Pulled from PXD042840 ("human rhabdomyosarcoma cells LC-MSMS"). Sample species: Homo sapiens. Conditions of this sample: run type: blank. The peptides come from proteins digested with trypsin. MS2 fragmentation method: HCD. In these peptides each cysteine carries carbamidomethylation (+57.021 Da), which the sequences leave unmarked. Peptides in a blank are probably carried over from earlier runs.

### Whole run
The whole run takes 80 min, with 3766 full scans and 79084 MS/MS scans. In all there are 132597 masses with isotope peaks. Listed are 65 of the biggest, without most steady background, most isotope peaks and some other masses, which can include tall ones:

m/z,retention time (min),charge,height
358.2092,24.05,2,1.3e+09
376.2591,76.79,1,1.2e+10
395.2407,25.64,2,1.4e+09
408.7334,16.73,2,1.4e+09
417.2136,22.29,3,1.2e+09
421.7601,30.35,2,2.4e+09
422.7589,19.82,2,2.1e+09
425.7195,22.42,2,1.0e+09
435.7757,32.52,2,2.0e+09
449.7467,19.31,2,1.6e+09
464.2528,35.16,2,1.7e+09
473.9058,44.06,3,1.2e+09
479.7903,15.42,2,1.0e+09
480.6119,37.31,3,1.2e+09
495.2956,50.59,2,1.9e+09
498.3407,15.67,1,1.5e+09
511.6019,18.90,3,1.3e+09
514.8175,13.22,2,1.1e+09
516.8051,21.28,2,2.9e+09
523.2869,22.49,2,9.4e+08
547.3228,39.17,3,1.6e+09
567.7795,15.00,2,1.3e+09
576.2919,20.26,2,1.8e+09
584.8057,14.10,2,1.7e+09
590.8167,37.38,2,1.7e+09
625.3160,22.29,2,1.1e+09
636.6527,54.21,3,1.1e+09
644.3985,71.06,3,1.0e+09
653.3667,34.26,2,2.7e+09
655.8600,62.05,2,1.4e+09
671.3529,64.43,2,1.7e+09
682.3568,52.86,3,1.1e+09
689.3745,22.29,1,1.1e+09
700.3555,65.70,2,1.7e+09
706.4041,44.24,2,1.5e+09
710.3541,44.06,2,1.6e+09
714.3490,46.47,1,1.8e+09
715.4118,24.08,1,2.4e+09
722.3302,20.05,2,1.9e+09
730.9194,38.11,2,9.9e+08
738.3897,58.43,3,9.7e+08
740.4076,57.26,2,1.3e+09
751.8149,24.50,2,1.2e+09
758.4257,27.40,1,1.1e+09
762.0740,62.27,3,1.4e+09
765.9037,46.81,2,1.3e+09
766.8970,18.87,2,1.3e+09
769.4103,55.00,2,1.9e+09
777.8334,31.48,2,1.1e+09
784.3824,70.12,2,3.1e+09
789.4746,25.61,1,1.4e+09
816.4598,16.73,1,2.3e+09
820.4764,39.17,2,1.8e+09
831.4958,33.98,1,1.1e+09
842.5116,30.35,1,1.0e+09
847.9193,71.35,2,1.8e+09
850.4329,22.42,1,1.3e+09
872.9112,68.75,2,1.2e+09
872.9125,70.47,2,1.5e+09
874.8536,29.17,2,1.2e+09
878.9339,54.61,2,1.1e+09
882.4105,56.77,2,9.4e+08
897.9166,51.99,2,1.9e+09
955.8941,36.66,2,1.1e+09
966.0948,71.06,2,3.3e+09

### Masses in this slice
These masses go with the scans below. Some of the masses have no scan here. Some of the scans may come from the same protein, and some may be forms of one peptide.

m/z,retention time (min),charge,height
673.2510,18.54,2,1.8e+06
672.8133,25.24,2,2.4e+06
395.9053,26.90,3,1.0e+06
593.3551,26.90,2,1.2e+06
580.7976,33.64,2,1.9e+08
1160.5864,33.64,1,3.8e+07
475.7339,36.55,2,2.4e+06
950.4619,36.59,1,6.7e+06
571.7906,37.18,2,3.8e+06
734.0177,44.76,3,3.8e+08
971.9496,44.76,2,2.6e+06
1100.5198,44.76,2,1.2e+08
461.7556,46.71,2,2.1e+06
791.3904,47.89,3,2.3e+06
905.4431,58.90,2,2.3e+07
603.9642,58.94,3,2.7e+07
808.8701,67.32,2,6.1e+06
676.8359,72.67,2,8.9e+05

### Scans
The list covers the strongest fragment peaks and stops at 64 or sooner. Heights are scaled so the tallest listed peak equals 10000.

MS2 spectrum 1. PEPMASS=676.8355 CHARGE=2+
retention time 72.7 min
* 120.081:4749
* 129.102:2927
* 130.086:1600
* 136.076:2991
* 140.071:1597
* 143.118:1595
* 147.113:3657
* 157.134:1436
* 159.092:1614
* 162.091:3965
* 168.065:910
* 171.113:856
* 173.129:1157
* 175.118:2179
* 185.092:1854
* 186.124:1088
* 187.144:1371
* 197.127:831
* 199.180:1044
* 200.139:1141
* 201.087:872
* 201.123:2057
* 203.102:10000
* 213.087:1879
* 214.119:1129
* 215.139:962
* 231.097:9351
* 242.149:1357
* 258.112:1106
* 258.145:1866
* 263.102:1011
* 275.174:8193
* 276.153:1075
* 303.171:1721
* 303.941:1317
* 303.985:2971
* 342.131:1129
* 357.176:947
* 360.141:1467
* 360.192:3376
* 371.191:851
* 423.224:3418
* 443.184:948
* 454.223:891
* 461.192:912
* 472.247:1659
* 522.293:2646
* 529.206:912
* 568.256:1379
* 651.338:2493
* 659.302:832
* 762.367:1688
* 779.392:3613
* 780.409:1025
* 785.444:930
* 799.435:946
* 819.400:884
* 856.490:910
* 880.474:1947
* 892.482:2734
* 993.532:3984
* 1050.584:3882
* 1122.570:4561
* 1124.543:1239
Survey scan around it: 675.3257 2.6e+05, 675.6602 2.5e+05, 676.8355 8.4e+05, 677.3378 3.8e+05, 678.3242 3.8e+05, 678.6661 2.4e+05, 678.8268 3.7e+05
Putative IDs:
1. TEETLQEVFEK [0.99]
From: Nucleolin (NCL, P19338)
Labelled peaks: a2 = 203.102, b2 = 231.097, Imm-F = 120.081, y9 = 1122.570, y8 = 993.532, y1 = 147.113, y6 = 779.392, y3 = 423.224, y1-18 = 129.102, y7 = 892.482, y4 = 522.293, y5 = 651.338, b2-18 = 213.087, y2-18 = 258.145, y6-17 = 762.367, y1-17 = 130.086, b3 = 360.141, internal TL-28 = 187.144, internal LQ = 242.149, b3-18 = 342.131, y2 = 276.153, internal TL = 215.139, b4-18 = 443.184, internal QEV = 357.176, b4 = 461.192, internal LQE = 371.191, internal TL-18 = 197.127

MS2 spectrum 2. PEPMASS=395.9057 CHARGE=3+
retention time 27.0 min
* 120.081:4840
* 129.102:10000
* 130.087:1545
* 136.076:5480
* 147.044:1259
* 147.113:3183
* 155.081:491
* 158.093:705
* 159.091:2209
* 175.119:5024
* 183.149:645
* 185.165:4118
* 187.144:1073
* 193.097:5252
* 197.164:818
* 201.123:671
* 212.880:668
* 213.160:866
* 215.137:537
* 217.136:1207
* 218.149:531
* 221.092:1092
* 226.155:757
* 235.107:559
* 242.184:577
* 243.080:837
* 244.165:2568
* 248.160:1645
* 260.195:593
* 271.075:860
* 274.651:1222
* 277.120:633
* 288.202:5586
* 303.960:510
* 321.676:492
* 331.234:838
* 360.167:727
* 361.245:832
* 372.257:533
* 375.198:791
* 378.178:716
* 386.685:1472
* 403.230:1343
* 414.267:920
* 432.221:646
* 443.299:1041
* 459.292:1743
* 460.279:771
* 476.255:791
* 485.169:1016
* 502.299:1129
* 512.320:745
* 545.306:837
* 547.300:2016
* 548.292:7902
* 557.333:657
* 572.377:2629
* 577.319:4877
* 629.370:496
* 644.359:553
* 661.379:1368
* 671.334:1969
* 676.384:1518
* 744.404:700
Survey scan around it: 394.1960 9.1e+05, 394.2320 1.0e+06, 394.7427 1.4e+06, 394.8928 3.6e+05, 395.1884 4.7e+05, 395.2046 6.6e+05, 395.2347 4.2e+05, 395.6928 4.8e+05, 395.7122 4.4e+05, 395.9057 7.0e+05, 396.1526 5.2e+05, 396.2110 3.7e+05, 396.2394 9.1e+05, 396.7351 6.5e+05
Putative IDs:
1. KVTLDWAKPK [0.90]
From: Nucleolin (NCL, P19338)
Labelled peaks: y1-18 = 129.102, y1 = 147.113, y2 = 244.165, Imm-W = 159.091, y1-17 = 130.087, y4 = 443.299, y2-18 = 226.155, y6 = 744.404, b5 = 557.333, y3 = 372.257, y5 = 629.370

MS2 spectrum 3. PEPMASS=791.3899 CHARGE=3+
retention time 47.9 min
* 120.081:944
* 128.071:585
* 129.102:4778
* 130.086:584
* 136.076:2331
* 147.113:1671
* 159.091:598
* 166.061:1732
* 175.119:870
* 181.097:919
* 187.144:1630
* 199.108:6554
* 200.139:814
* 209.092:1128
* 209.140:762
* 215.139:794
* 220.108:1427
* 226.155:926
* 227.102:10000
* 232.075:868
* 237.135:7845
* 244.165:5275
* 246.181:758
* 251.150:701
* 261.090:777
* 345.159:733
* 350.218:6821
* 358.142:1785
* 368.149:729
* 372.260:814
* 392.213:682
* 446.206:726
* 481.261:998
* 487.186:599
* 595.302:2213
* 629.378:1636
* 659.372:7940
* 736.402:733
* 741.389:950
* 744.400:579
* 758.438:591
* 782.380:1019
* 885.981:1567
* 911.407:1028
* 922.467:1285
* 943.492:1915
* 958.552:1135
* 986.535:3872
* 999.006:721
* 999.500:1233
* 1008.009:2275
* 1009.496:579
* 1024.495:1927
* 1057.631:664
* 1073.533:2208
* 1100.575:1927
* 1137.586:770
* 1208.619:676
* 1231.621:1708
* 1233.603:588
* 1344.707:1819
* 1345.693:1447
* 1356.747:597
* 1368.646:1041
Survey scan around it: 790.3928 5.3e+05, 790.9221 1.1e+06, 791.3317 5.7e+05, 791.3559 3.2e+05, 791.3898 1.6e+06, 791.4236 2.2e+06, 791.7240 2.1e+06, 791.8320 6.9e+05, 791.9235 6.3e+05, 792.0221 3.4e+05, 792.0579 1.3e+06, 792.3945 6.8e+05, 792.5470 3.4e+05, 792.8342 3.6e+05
Against scan 2, this peptide measures about 1186.45 Da heavier. Recurring here: scan 2's y1, y2, y3, y5 and y6.
Putative IDs:
1. [Delta:H(2)C(2)]-EAMEDGEIDGNKVTLDWAKPK [0.85]
From: Nucleolin (NCL, P19338)
Labelled peaks: b2 = 227.102, a2 = 199.108, y2 = 244.165, y1-18 = 129.102, y18^2 = 1008.009, y19^2 = 1073.533, y17^2 = 943.492, b3 = 358.142, y1 = 147.113, y5 = 629.378, y16^2 = 885.981, y18-17^2 = 999.500, y8 = 958.552, b2-18 = 209.092, y2-18 = 226.155, y3 = 372.260, y13^2 = 736.402, y18-18^2 = 999.006, b4 = 487.186, Imm-W = 159.091, y12 = 1356.747, a1 = 128.071, y1-17 = 130.086, y6 = 744.400

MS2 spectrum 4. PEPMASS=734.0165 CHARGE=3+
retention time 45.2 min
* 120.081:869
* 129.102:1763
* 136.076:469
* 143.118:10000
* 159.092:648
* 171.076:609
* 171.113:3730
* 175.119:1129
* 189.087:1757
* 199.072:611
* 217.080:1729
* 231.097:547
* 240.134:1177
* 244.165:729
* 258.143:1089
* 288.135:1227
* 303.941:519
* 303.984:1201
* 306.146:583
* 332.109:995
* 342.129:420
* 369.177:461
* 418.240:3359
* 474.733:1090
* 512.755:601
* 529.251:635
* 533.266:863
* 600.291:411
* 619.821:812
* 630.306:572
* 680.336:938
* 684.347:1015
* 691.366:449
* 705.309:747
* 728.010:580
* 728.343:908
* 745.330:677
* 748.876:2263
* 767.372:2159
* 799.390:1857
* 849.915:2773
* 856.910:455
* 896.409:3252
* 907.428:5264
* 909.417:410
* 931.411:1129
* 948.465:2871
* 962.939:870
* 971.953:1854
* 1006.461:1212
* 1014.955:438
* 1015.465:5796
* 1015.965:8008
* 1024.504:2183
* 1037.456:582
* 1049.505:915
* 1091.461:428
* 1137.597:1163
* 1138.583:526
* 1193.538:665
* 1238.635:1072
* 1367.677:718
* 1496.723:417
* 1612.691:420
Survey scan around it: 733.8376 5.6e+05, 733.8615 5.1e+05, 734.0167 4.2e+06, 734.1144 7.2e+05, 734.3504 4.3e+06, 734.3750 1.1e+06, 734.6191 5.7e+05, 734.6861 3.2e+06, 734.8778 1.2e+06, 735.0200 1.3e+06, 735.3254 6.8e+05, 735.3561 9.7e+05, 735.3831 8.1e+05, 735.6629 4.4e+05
Putative IDs:
1. GLSEDTTEETLKESFDGSVR [0.99]
From: Nucleolin (NCL, P19338)
Labelled peaks: a2 = 143.118, y18^2 13C = 1015.965, y18^2 = 1015.465, y16^2 = 907.428, b2 = 171.113, y4 = 418.240, y8 = 896.409, y15^2 = 849.915, y13^2 = 748.876, y9 = 1024.504, y7 = 767.372, y14^2 = 799.390, y17^2 = 971.953, internal SE-28 = 189.087, internal SE = 217.080, y18-18^2 = 1006.461, b3-18 = 240.134, y10 = 1137.597, y1 = 175.119, b3 = 258.143, y11 = 1238.635, y12^2 = 684.347, internal SED = 332.109, y6 = 680.336, p-17^3 = 728.343, y17-18^2 = 962.939, Imm-F = 120.081, y5 = 533.266, y11^2 = 619.821, y12 = 1367.677, internal SE-18 = 199.072, y9^2 = 512.755, p-18^3 = 728.010, internal TE = 231.097, b4-18 = 369.177, y13 = 1496.723

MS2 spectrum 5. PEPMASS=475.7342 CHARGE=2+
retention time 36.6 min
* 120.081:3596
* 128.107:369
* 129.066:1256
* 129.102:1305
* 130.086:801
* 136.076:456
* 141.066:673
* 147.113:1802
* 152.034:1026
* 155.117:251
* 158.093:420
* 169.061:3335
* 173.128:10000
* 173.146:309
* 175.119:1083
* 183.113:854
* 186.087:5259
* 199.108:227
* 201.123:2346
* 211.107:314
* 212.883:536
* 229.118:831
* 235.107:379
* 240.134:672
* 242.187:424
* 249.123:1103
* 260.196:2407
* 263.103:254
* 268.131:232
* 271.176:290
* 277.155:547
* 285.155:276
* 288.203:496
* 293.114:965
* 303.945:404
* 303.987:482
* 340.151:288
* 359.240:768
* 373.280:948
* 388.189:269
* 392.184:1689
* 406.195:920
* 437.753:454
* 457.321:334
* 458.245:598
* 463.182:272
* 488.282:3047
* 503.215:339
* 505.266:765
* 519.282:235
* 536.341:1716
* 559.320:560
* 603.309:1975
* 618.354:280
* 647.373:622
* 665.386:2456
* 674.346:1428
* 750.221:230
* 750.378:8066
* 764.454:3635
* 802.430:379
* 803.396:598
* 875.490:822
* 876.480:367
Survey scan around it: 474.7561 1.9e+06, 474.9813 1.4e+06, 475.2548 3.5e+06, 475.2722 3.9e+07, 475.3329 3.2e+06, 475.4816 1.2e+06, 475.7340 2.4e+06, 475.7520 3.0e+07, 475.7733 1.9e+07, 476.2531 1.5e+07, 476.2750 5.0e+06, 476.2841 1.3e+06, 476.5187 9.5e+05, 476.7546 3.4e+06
Putative IDs:
1. FEDAAEIR [0.90]
From: Nucleolin (NCL, P19338)
Labelled peaks: Imm-F = 120.081, y4 = 488.282, y6 = 674.346, a2 = 249.123, y1 = 175.119, y7 = 803.396, y5 = 559.320, y2 = 288.203, y1-17 = 158.093, y2-17 = 271.176, b4 = 463.182

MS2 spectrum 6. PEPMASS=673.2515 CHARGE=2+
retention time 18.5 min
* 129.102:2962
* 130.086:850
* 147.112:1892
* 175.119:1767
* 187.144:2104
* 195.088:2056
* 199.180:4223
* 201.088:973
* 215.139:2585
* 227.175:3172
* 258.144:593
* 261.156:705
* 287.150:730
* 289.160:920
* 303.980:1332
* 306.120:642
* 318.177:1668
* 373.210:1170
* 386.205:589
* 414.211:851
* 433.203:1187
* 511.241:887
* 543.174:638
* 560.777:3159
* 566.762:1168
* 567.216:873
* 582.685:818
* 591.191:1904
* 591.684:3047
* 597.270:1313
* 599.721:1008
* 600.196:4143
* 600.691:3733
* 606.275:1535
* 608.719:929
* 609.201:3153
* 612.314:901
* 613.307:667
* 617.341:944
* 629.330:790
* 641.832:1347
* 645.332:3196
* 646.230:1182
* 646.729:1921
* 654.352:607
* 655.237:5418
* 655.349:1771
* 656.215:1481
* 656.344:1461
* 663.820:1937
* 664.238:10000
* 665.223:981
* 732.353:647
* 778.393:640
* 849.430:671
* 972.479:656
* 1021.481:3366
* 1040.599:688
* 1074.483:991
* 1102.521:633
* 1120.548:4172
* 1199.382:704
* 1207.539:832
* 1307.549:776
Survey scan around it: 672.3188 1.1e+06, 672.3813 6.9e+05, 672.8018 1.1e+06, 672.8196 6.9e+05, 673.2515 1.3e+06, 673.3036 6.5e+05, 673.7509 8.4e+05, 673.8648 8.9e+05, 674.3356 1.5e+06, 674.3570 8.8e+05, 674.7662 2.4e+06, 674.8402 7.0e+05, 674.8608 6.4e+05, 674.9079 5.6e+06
Putative IDs:
1. EAMEDGEIDGNK + a calcium ion in place of two protons (+37.947 Da) (site open) [0.75]
From: Nucleolin (NCL, P19338), if the peptide is right
Labelled peaks: p-18^2 = 664.238, y1-18 = 129.102, y1 = 147.112, y3 = 318.177, y4 = 433.203, y11-18^2 = 599.721, b2 = 201.088, y11^2 = 608.719, y1-17 = 130.086, y2 = 261.156, b11 = 1199.382, y7 = 732.353

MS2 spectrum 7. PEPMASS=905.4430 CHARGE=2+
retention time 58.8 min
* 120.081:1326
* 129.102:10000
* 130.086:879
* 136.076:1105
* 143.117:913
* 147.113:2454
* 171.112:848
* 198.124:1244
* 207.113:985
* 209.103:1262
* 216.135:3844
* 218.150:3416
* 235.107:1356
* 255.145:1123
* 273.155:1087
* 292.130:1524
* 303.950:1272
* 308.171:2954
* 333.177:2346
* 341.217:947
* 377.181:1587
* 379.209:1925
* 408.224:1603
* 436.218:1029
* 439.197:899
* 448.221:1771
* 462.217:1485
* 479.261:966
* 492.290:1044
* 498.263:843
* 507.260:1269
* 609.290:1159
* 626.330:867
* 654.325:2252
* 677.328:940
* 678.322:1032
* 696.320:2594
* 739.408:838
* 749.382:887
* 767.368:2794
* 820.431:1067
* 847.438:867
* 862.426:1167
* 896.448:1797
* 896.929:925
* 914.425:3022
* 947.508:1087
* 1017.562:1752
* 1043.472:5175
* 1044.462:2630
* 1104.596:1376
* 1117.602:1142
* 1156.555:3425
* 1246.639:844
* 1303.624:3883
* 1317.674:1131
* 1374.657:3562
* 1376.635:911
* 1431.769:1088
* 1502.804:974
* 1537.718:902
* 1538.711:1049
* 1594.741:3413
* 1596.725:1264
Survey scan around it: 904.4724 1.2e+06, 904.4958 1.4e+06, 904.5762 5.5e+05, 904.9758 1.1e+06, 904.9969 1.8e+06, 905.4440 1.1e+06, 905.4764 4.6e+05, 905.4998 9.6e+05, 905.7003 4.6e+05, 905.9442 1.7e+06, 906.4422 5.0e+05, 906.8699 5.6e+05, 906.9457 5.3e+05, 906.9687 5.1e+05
Putative IDs:
1. SKGYAFIEFASFEDAK [0.99]
From: Nucleolin (NCL, P19338)
Labelled peaks: y1-18 = 129.102, y9 = 1043.472, y11 = 1303.624, b2 = 216.135, y12 = 1374.657, y10 = 1156.555, y2 = 218.150, y14 = 1594.741, y8 = 914.425, y7 = 767.368, y6 = 696.320, y1 = 147.113, y3 = 333.177, b6 = 654.325, b8 = 896.448, a4 = 408.224, internal GYA = 292.130, y4 = 462.217, internal YA = 235.107, Imm-F = 120.081, b5 = 507.260, b2-18 = 198.124, y5 = 609.290, b3-18 = 255.145, Imm-Y = 136.076, b3 = 273.155, y13 13C = 1538.711, b4 = 436.218, internal YA-28 = 207.113, a5 = 479.261, p-17^2 = 896.929, y13 = 1537.718, internal GYAF = 439.197, y1-17 = 130.086, a6 = 626.330
Likely co-fragmented peptide: VAHALAEGLGVIACIGEK, 2+, precursor 904.50. Ions: b2 = 171.112, b3 = 308.171, b4 = 379.209, b5 = 492.290, y6 = 677.328

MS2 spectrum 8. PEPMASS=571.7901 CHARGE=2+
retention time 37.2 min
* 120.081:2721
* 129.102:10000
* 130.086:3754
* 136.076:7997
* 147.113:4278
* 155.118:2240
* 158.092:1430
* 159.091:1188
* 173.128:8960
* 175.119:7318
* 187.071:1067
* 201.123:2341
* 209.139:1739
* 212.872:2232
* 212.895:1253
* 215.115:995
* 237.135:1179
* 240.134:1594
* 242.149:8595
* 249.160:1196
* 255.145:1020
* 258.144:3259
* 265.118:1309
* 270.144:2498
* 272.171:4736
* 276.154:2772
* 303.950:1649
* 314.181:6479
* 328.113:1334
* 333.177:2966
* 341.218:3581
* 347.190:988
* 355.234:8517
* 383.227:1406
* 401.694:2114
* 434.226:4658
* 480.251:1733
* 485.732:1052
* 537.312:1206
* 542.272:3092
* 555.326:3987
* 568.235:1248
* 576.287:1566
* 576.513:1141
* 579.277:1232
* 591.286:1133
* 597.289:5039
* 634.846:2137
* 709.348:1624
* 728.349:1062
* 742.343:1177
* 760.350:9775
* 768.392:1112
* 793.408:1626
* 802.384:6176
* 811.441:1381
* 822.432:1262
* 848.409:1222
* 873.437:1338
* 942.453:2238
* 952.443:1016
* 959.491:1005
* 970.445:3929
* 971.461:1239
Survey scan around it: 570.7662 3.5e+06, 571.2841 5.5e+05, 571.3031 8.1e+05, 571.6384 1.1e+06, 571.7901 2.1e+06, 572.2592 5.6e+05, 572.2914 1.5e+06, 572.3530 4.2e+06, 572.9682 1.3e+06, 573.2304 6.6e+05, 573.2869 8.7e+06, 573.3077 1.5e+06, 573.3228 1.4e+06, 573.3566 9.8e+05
Putative IDs:
1. SIS[Dehydrated]LYYTGEK [0.90]
From: Nucleolin (NCL, P19338)
Labelled peaks: y1-18 = 129.102, y6 = 760.350, a2 = 173.128, a3 = 242.149, a4 = 355.234, Imm-Y = 136.076, y5 = 597.289, y4 = 434.226, y1 = 147.113, y1-17 = 130.086, y2-18 = 258.144, y3 = 333.177, y2 = 276.154, b3 = 270.144, b2 = 201.123, y8 = 942.453, b6 = 709.348, b4 = 383.227, y7 = 873.437, internal YT = 265.118, y5-18 = 579.277, y6-18 = 742.343, internal GE = 187.071

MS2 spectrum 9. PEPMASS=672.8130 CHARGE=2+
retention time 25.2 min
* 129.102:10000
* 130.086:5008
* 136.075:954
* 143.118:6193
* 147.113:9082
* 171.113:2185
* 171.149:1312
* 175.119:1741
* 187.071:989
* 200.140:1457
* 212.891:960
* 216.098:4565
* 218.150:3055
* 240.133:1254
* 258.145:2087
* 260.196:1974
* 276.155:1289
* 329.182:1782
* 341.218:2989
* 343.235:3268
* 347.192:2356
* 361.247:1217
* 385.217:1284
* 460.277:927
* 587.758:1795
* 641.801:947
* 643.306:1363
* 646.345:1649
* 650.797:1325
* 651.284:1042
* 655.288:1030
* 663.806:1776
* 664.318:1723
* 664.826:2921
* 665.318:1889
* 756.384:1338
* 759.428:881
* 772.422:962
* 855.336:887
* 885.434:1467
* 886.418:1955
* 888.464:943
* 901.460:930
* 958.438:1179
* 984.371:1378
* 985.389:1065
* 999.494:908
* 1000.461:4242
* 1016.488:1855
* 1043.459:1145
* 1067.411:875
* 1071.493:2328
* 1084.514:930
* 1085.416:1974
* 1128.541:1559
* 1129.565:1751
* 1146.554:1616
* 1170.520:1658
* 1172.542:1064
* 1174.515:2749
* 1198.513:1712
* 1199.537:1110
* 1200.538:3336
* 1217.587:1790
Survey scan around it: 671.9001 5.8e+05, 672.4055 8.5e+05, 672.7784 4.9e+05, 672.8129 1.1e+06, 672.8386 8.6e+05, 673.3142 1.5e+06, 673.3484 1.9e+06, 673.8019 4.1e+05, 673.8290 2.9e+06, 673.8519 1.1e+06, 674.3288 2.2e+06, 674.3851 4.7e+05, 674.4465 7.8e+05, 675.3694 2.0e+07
Relative to scan 4, the neutral mass is about 855.42 Da lighter. The peaks in common include scan 4's b2 and b3. Moved by the same mass, divided by the ion's charge: scan 4's y18^2 to 587.758 (y10^2 here).
Putative IDs:
1. GLSEDTTEETLK plus a sodium ion in place of a proton (+21.982 Da), site not determined [0.90]
From: Nucleolin (NCL, P19338)
Labelled peaks: y1-18 = 129.102, y1 = 147.113, a2 = 143.118, y1-17 = 130.086, y3-18 = 343.235, y10 = 1174.515, b2 = 171.113, b3 = 258.145, y2 = 260.196, b10 = 1085.416, y10^2 = 587.758, p-18^2 = 663.806, b11 = 1198.513, a11 = 1170.520, b9 = 984.371, b3-18 = 240.133, y3 = 361.247, y8 = 958.438, b8 = 855.336, b10-18 = 1067.411

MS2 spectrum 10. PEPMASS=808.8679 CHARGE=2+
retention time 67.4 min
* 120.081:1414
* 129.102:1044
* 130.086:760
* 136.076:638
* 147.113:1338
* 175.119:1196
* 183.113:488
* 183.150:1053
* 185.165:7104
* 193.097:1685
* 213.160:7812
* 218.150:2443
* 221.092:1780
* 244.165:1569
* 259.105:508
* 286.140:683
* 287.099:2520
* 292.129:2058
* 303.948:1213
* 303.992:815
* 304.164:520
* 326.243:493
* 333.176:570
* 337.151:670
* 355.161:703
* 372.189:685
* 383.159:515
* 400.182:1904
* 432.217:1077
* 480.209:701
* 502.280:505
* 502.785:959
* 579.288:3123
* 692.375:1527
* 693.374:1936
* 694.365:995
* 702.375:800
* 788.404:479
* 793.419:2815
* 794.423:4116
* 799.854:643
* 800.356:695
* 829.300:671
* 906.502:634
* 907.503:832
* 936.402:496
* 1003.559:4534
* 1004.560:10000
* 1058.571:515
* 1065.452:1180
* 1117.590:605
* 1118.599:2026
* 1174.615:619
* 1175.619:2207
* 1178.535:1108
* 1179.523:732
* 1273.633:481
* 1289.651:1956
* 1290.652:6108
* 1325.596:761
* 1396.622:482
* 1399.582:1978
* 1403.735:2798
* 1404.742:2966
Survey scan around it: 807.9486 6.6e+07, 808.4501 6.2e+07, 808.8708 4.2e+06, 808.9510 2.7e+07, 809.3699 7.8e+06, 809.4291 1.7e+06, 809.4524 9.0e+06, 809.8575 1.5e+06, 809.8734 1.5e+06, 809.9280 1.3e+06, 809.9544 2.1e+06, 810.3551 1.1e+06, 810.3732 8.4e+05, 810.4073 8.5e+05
Compared with scan 7, the neutral mass is about 193.15 Da lighter. Shared peaks include scan 7's y1, y2 and y3.
Putative IDs:
1. GYAFIEFASFEDAK with a sodium ion in place of a proton (+21.982 Da); the site is not settled [0.90]
From: Nucleolin (NCL, P19338)
Labelled peaks: y2 = 218.150, b3 = 292.129, b12 = 1399.582, b2 = 221.092, a2 = 193.097, Imm-F = 120.081, y1 = 147.113, y9 = 1065.452, y10 = 1178.535, y1-18 = 129.102, y11 = 1325.596, y1-17 = 130.086, p-17^2 = 800.356, p-18^2 = 799.854, Imm-Y = 136.076, y3 = 333.176, y8 = 936.402

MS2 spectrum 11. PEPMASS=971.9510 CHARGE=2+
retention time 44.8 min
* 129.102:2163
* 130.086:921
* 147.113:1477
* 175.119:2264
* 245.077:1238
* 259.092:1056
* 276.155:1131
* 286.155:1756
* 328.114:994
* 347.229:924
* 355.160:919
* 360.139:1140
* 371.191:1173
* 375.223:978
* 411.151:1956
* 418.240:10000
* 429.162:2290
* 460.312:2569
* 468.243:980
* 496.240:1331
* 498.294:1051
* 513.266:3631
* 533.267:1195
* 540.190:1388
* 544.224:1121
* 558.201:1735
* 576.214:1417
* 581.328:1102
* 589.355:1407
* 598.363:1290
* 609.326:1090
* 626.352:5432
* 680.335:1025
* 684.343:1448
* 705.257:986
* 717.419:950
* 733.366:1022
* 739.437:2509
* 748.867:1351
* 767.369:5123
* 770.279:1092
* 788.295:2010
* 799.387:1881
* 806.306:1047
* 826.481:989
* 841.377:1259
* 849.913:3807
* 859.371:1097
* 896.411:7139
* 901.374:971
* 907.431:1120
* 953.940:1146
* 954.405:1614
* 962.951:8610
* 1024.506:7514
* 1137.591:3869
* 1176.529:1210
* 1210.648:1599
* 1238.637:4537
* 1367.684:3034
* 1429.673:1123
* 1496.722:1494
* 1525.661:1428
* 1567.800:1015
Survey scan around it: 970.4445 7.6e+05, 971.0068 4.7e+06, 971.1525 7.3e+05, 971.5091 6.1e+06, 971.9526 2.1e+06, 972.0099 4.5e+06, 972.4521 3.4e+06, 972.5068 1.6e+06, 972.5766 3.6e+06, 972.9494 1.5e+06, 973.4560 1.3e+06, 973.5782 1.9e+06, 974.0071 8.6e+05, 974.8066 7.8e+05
Compared with scan 4, the neutral mass is about 257.14 Da lighter. The two peak together, so the shorter may have broken off the longer in the ion source. Shared peaks include scan 4's y11, y12, y12^2, y13, y13^2, y14^2, y15^2 and y16^2.
Putative IDs:
1. EDTTEETLKESFDGSVR [0.99]
From: Nucleolin (NCL, P19338)
Labelled peaks: y4 = 418.240, p-18^2 = 962.951, y9 = 1024.506, y8 = 896.411, y7 = 767.369, y11 = 1238.637, y10 = 1137.591, y15^2 = 849.913, y12 = 1367.684, b4-18 = 429.162, y1 = 175.119, b7-18 = 788.295, y14^2 = 799.387, b5-18 = 558.201, y13 = 1496.722, y12^2 = 684.343, b13 = 1525.661, b5 = 576.214, y13^2 = 748.867, b2 = 245.077, b10 = 1176.529, y5 = 533.267, internal TEE = 360.139, y16^2 = 907.431, internal EE = 259.092, b7 = 806.306, y6 = 680.335, b3-18 = 328.114, b6 = 705.257, b8-18 = 901.374

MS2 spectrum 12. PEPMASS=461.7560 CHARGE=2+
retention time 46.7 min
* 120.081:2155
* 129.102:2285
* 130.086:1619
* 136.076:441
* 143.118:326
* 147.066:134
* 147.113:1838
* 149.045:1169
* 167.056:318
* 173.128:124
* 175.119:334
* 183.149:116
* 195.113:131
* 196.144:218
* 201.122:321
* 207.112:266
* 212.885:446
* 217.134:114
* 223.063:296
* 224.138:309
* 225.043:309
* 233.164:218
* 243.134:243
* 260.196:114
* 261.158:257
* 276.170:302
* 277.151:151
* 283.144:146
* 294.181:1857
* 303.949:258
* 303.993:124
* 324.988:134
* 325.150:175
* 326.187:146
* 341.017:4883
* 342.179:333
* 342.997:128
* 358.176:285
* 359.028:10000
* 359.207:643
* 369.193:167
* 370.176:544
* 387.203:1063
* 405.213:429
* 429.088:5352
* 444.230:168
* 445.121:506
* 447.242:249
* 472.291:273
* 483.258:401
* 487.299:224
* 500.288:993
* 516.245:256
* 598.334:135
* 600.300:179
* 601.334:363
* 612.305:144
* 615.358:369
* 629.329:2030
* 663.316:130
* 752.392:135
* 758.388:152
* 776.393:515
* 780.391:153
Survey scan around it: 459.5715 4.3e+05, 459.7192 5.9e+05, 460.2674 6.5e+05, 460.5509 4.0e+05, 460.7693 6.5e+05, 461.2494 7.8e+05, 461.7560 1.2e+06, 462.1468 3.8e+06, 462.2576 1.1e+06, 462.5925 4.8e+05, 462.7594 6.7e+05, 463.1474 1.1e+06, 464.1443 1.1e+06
Putative IDs:
1. GIAYIE[Dehydrated]FK [0.60]
From: Nucleolin (NCL, P19338), if the peptide is right
Labelled peaks: y1-18 = 129.102, Imm-F = 120.081, b6 = 629.329, y2 = 294.181, y1 = 147.113, y1-17 = 130.086, b4-18 = 387.203, b5-18 = 500.288, b7 = 776.393, Imm-Y = 136.076, b4 = 405.213, a6 = 601.334, a2 = 143.118, b3-18 = 224.138, y2-18 = 276.170, b7-18 = 758.388, y2-17 = 277.151, y6 = 752.392

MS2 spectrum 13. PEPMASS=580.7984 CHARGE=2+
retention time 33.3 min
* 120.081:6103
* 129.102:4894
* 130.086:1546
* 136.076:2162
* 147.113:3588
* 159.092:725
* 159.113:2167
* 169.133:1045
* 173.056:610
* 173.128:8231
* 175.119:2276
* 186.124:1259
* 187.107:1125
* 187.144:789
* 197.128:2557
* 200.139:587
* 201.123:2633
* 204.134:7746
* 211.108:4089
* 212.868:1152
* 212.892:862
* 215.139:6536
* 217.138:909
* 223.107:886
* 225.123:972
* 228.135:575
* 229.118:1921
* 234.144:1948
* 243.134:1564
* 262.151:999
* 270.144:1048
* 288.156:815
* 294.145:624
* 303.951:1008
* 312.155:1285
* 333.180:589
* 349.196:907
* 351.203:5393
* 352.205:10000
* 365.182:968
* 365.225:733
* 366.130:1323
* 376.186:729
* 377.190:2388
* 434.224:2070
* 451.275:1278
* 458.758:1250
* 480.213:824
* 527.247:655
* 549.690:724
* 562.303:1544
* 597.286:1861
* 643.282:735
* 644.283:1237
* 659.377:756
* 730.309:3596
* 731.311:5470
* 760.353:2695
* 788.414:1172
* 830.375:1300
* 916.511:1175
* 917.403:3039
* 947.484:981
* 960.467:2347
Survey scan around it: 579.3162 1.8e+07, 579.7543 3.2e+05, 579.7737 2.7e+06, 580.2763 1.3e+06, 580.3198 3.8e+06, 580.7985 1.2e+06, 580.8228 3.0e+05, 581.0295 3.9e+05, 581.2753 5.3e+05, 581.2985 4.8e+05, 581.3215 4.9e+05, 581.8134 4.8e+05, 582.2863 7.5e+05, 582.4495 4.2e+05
Compared with scan 8, this peptide measures about 18.02 Da heavier. Recurring here: that scan's b2, y1, y3, y4, y5 and y6. Moved by the same mass: that scan's b3 to 288.156, y8 to 960.467.
Putative IDs:
1. SISLYYTGEK [0.95]
From: Nucleolin (NCL, P19338)
Labelled peaks: a2 = 173.128, y1-18 = 129.102, y1 = 147.113, y6 = 760.353, b2 = 201.123, y8 = 960.467, Imm-Y = 136.076, y4 = 434.224, y5 = 597.286, y1-17 = 130.086, b3-18 = 270.144, b3 = 288.156, internal SLYY = 527.247, y3 = 333.180

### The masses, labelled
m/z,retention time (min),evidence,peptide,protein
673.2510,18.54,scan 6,EAMEDGEIDGNK + a calcium ion in place of two protons (+37.947 Da) (site open) (uncertain),"NCL, if the peptide is right"
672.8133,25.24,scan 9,GLSEDTTEETLK + a sodium ion in place of a proton (+21.982 Da) (site open),NCL
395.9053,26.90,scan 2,KVTLDWAKPK,NCL
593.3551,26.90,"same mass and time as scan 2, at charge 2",KVTLDWAKPK,NCL
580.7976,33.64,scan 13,SISLYYTGEK,NCL
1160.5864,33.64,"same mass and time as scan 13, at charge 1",SISLYYTGEK,NCL
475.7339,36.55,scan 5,FEDAAEIR,NCL
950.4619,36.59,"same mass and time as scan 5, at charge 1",FEDAAEIR,NCL
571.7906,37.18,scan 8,SIS[Dehydrated]LYYTGEK,NCL
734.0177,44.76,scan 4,GLSEDTTEETLKESFDGSVR,NCL
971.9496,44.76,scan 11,EDTTEETLKESFDGSVR,NCL
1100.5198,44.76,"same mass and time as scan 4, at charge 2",GLSEDTTEETLKESFDGSVR,NCL
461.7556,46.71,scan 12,GIAYIE[Dehydrated]FK (uncertain),"NCL, if the peptide is right"
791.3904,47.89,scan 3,[Delta:H(2)C(2)]-EAMEDGEIDGNKVTLDWAKPK,NCL
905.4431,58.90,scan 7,SKGYAFIEFASFEDAK,NCL
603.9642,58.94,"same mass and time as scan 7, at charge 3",SKGYAFIEFASFEDAK,NCL
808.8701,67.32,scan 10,"GYAFIEFASFEDAK and a sodium ion in place of a proton (+21.982 Da), position not fixed by the fragments",NCL
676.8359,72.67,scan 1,TEETLQEVFEK,NCL

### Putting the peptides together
- Scans 1, 2, 3, 4, 5, 7, 8, 9, 10, 11 and 13: 10 peptides of Nucleolin (NCL, P19338). These scans cover residues 413-420, 458-467, 498-508, 522-537, 578-597 and 628-648 of its 710 residues. Scans 6 and 12 may belong here too.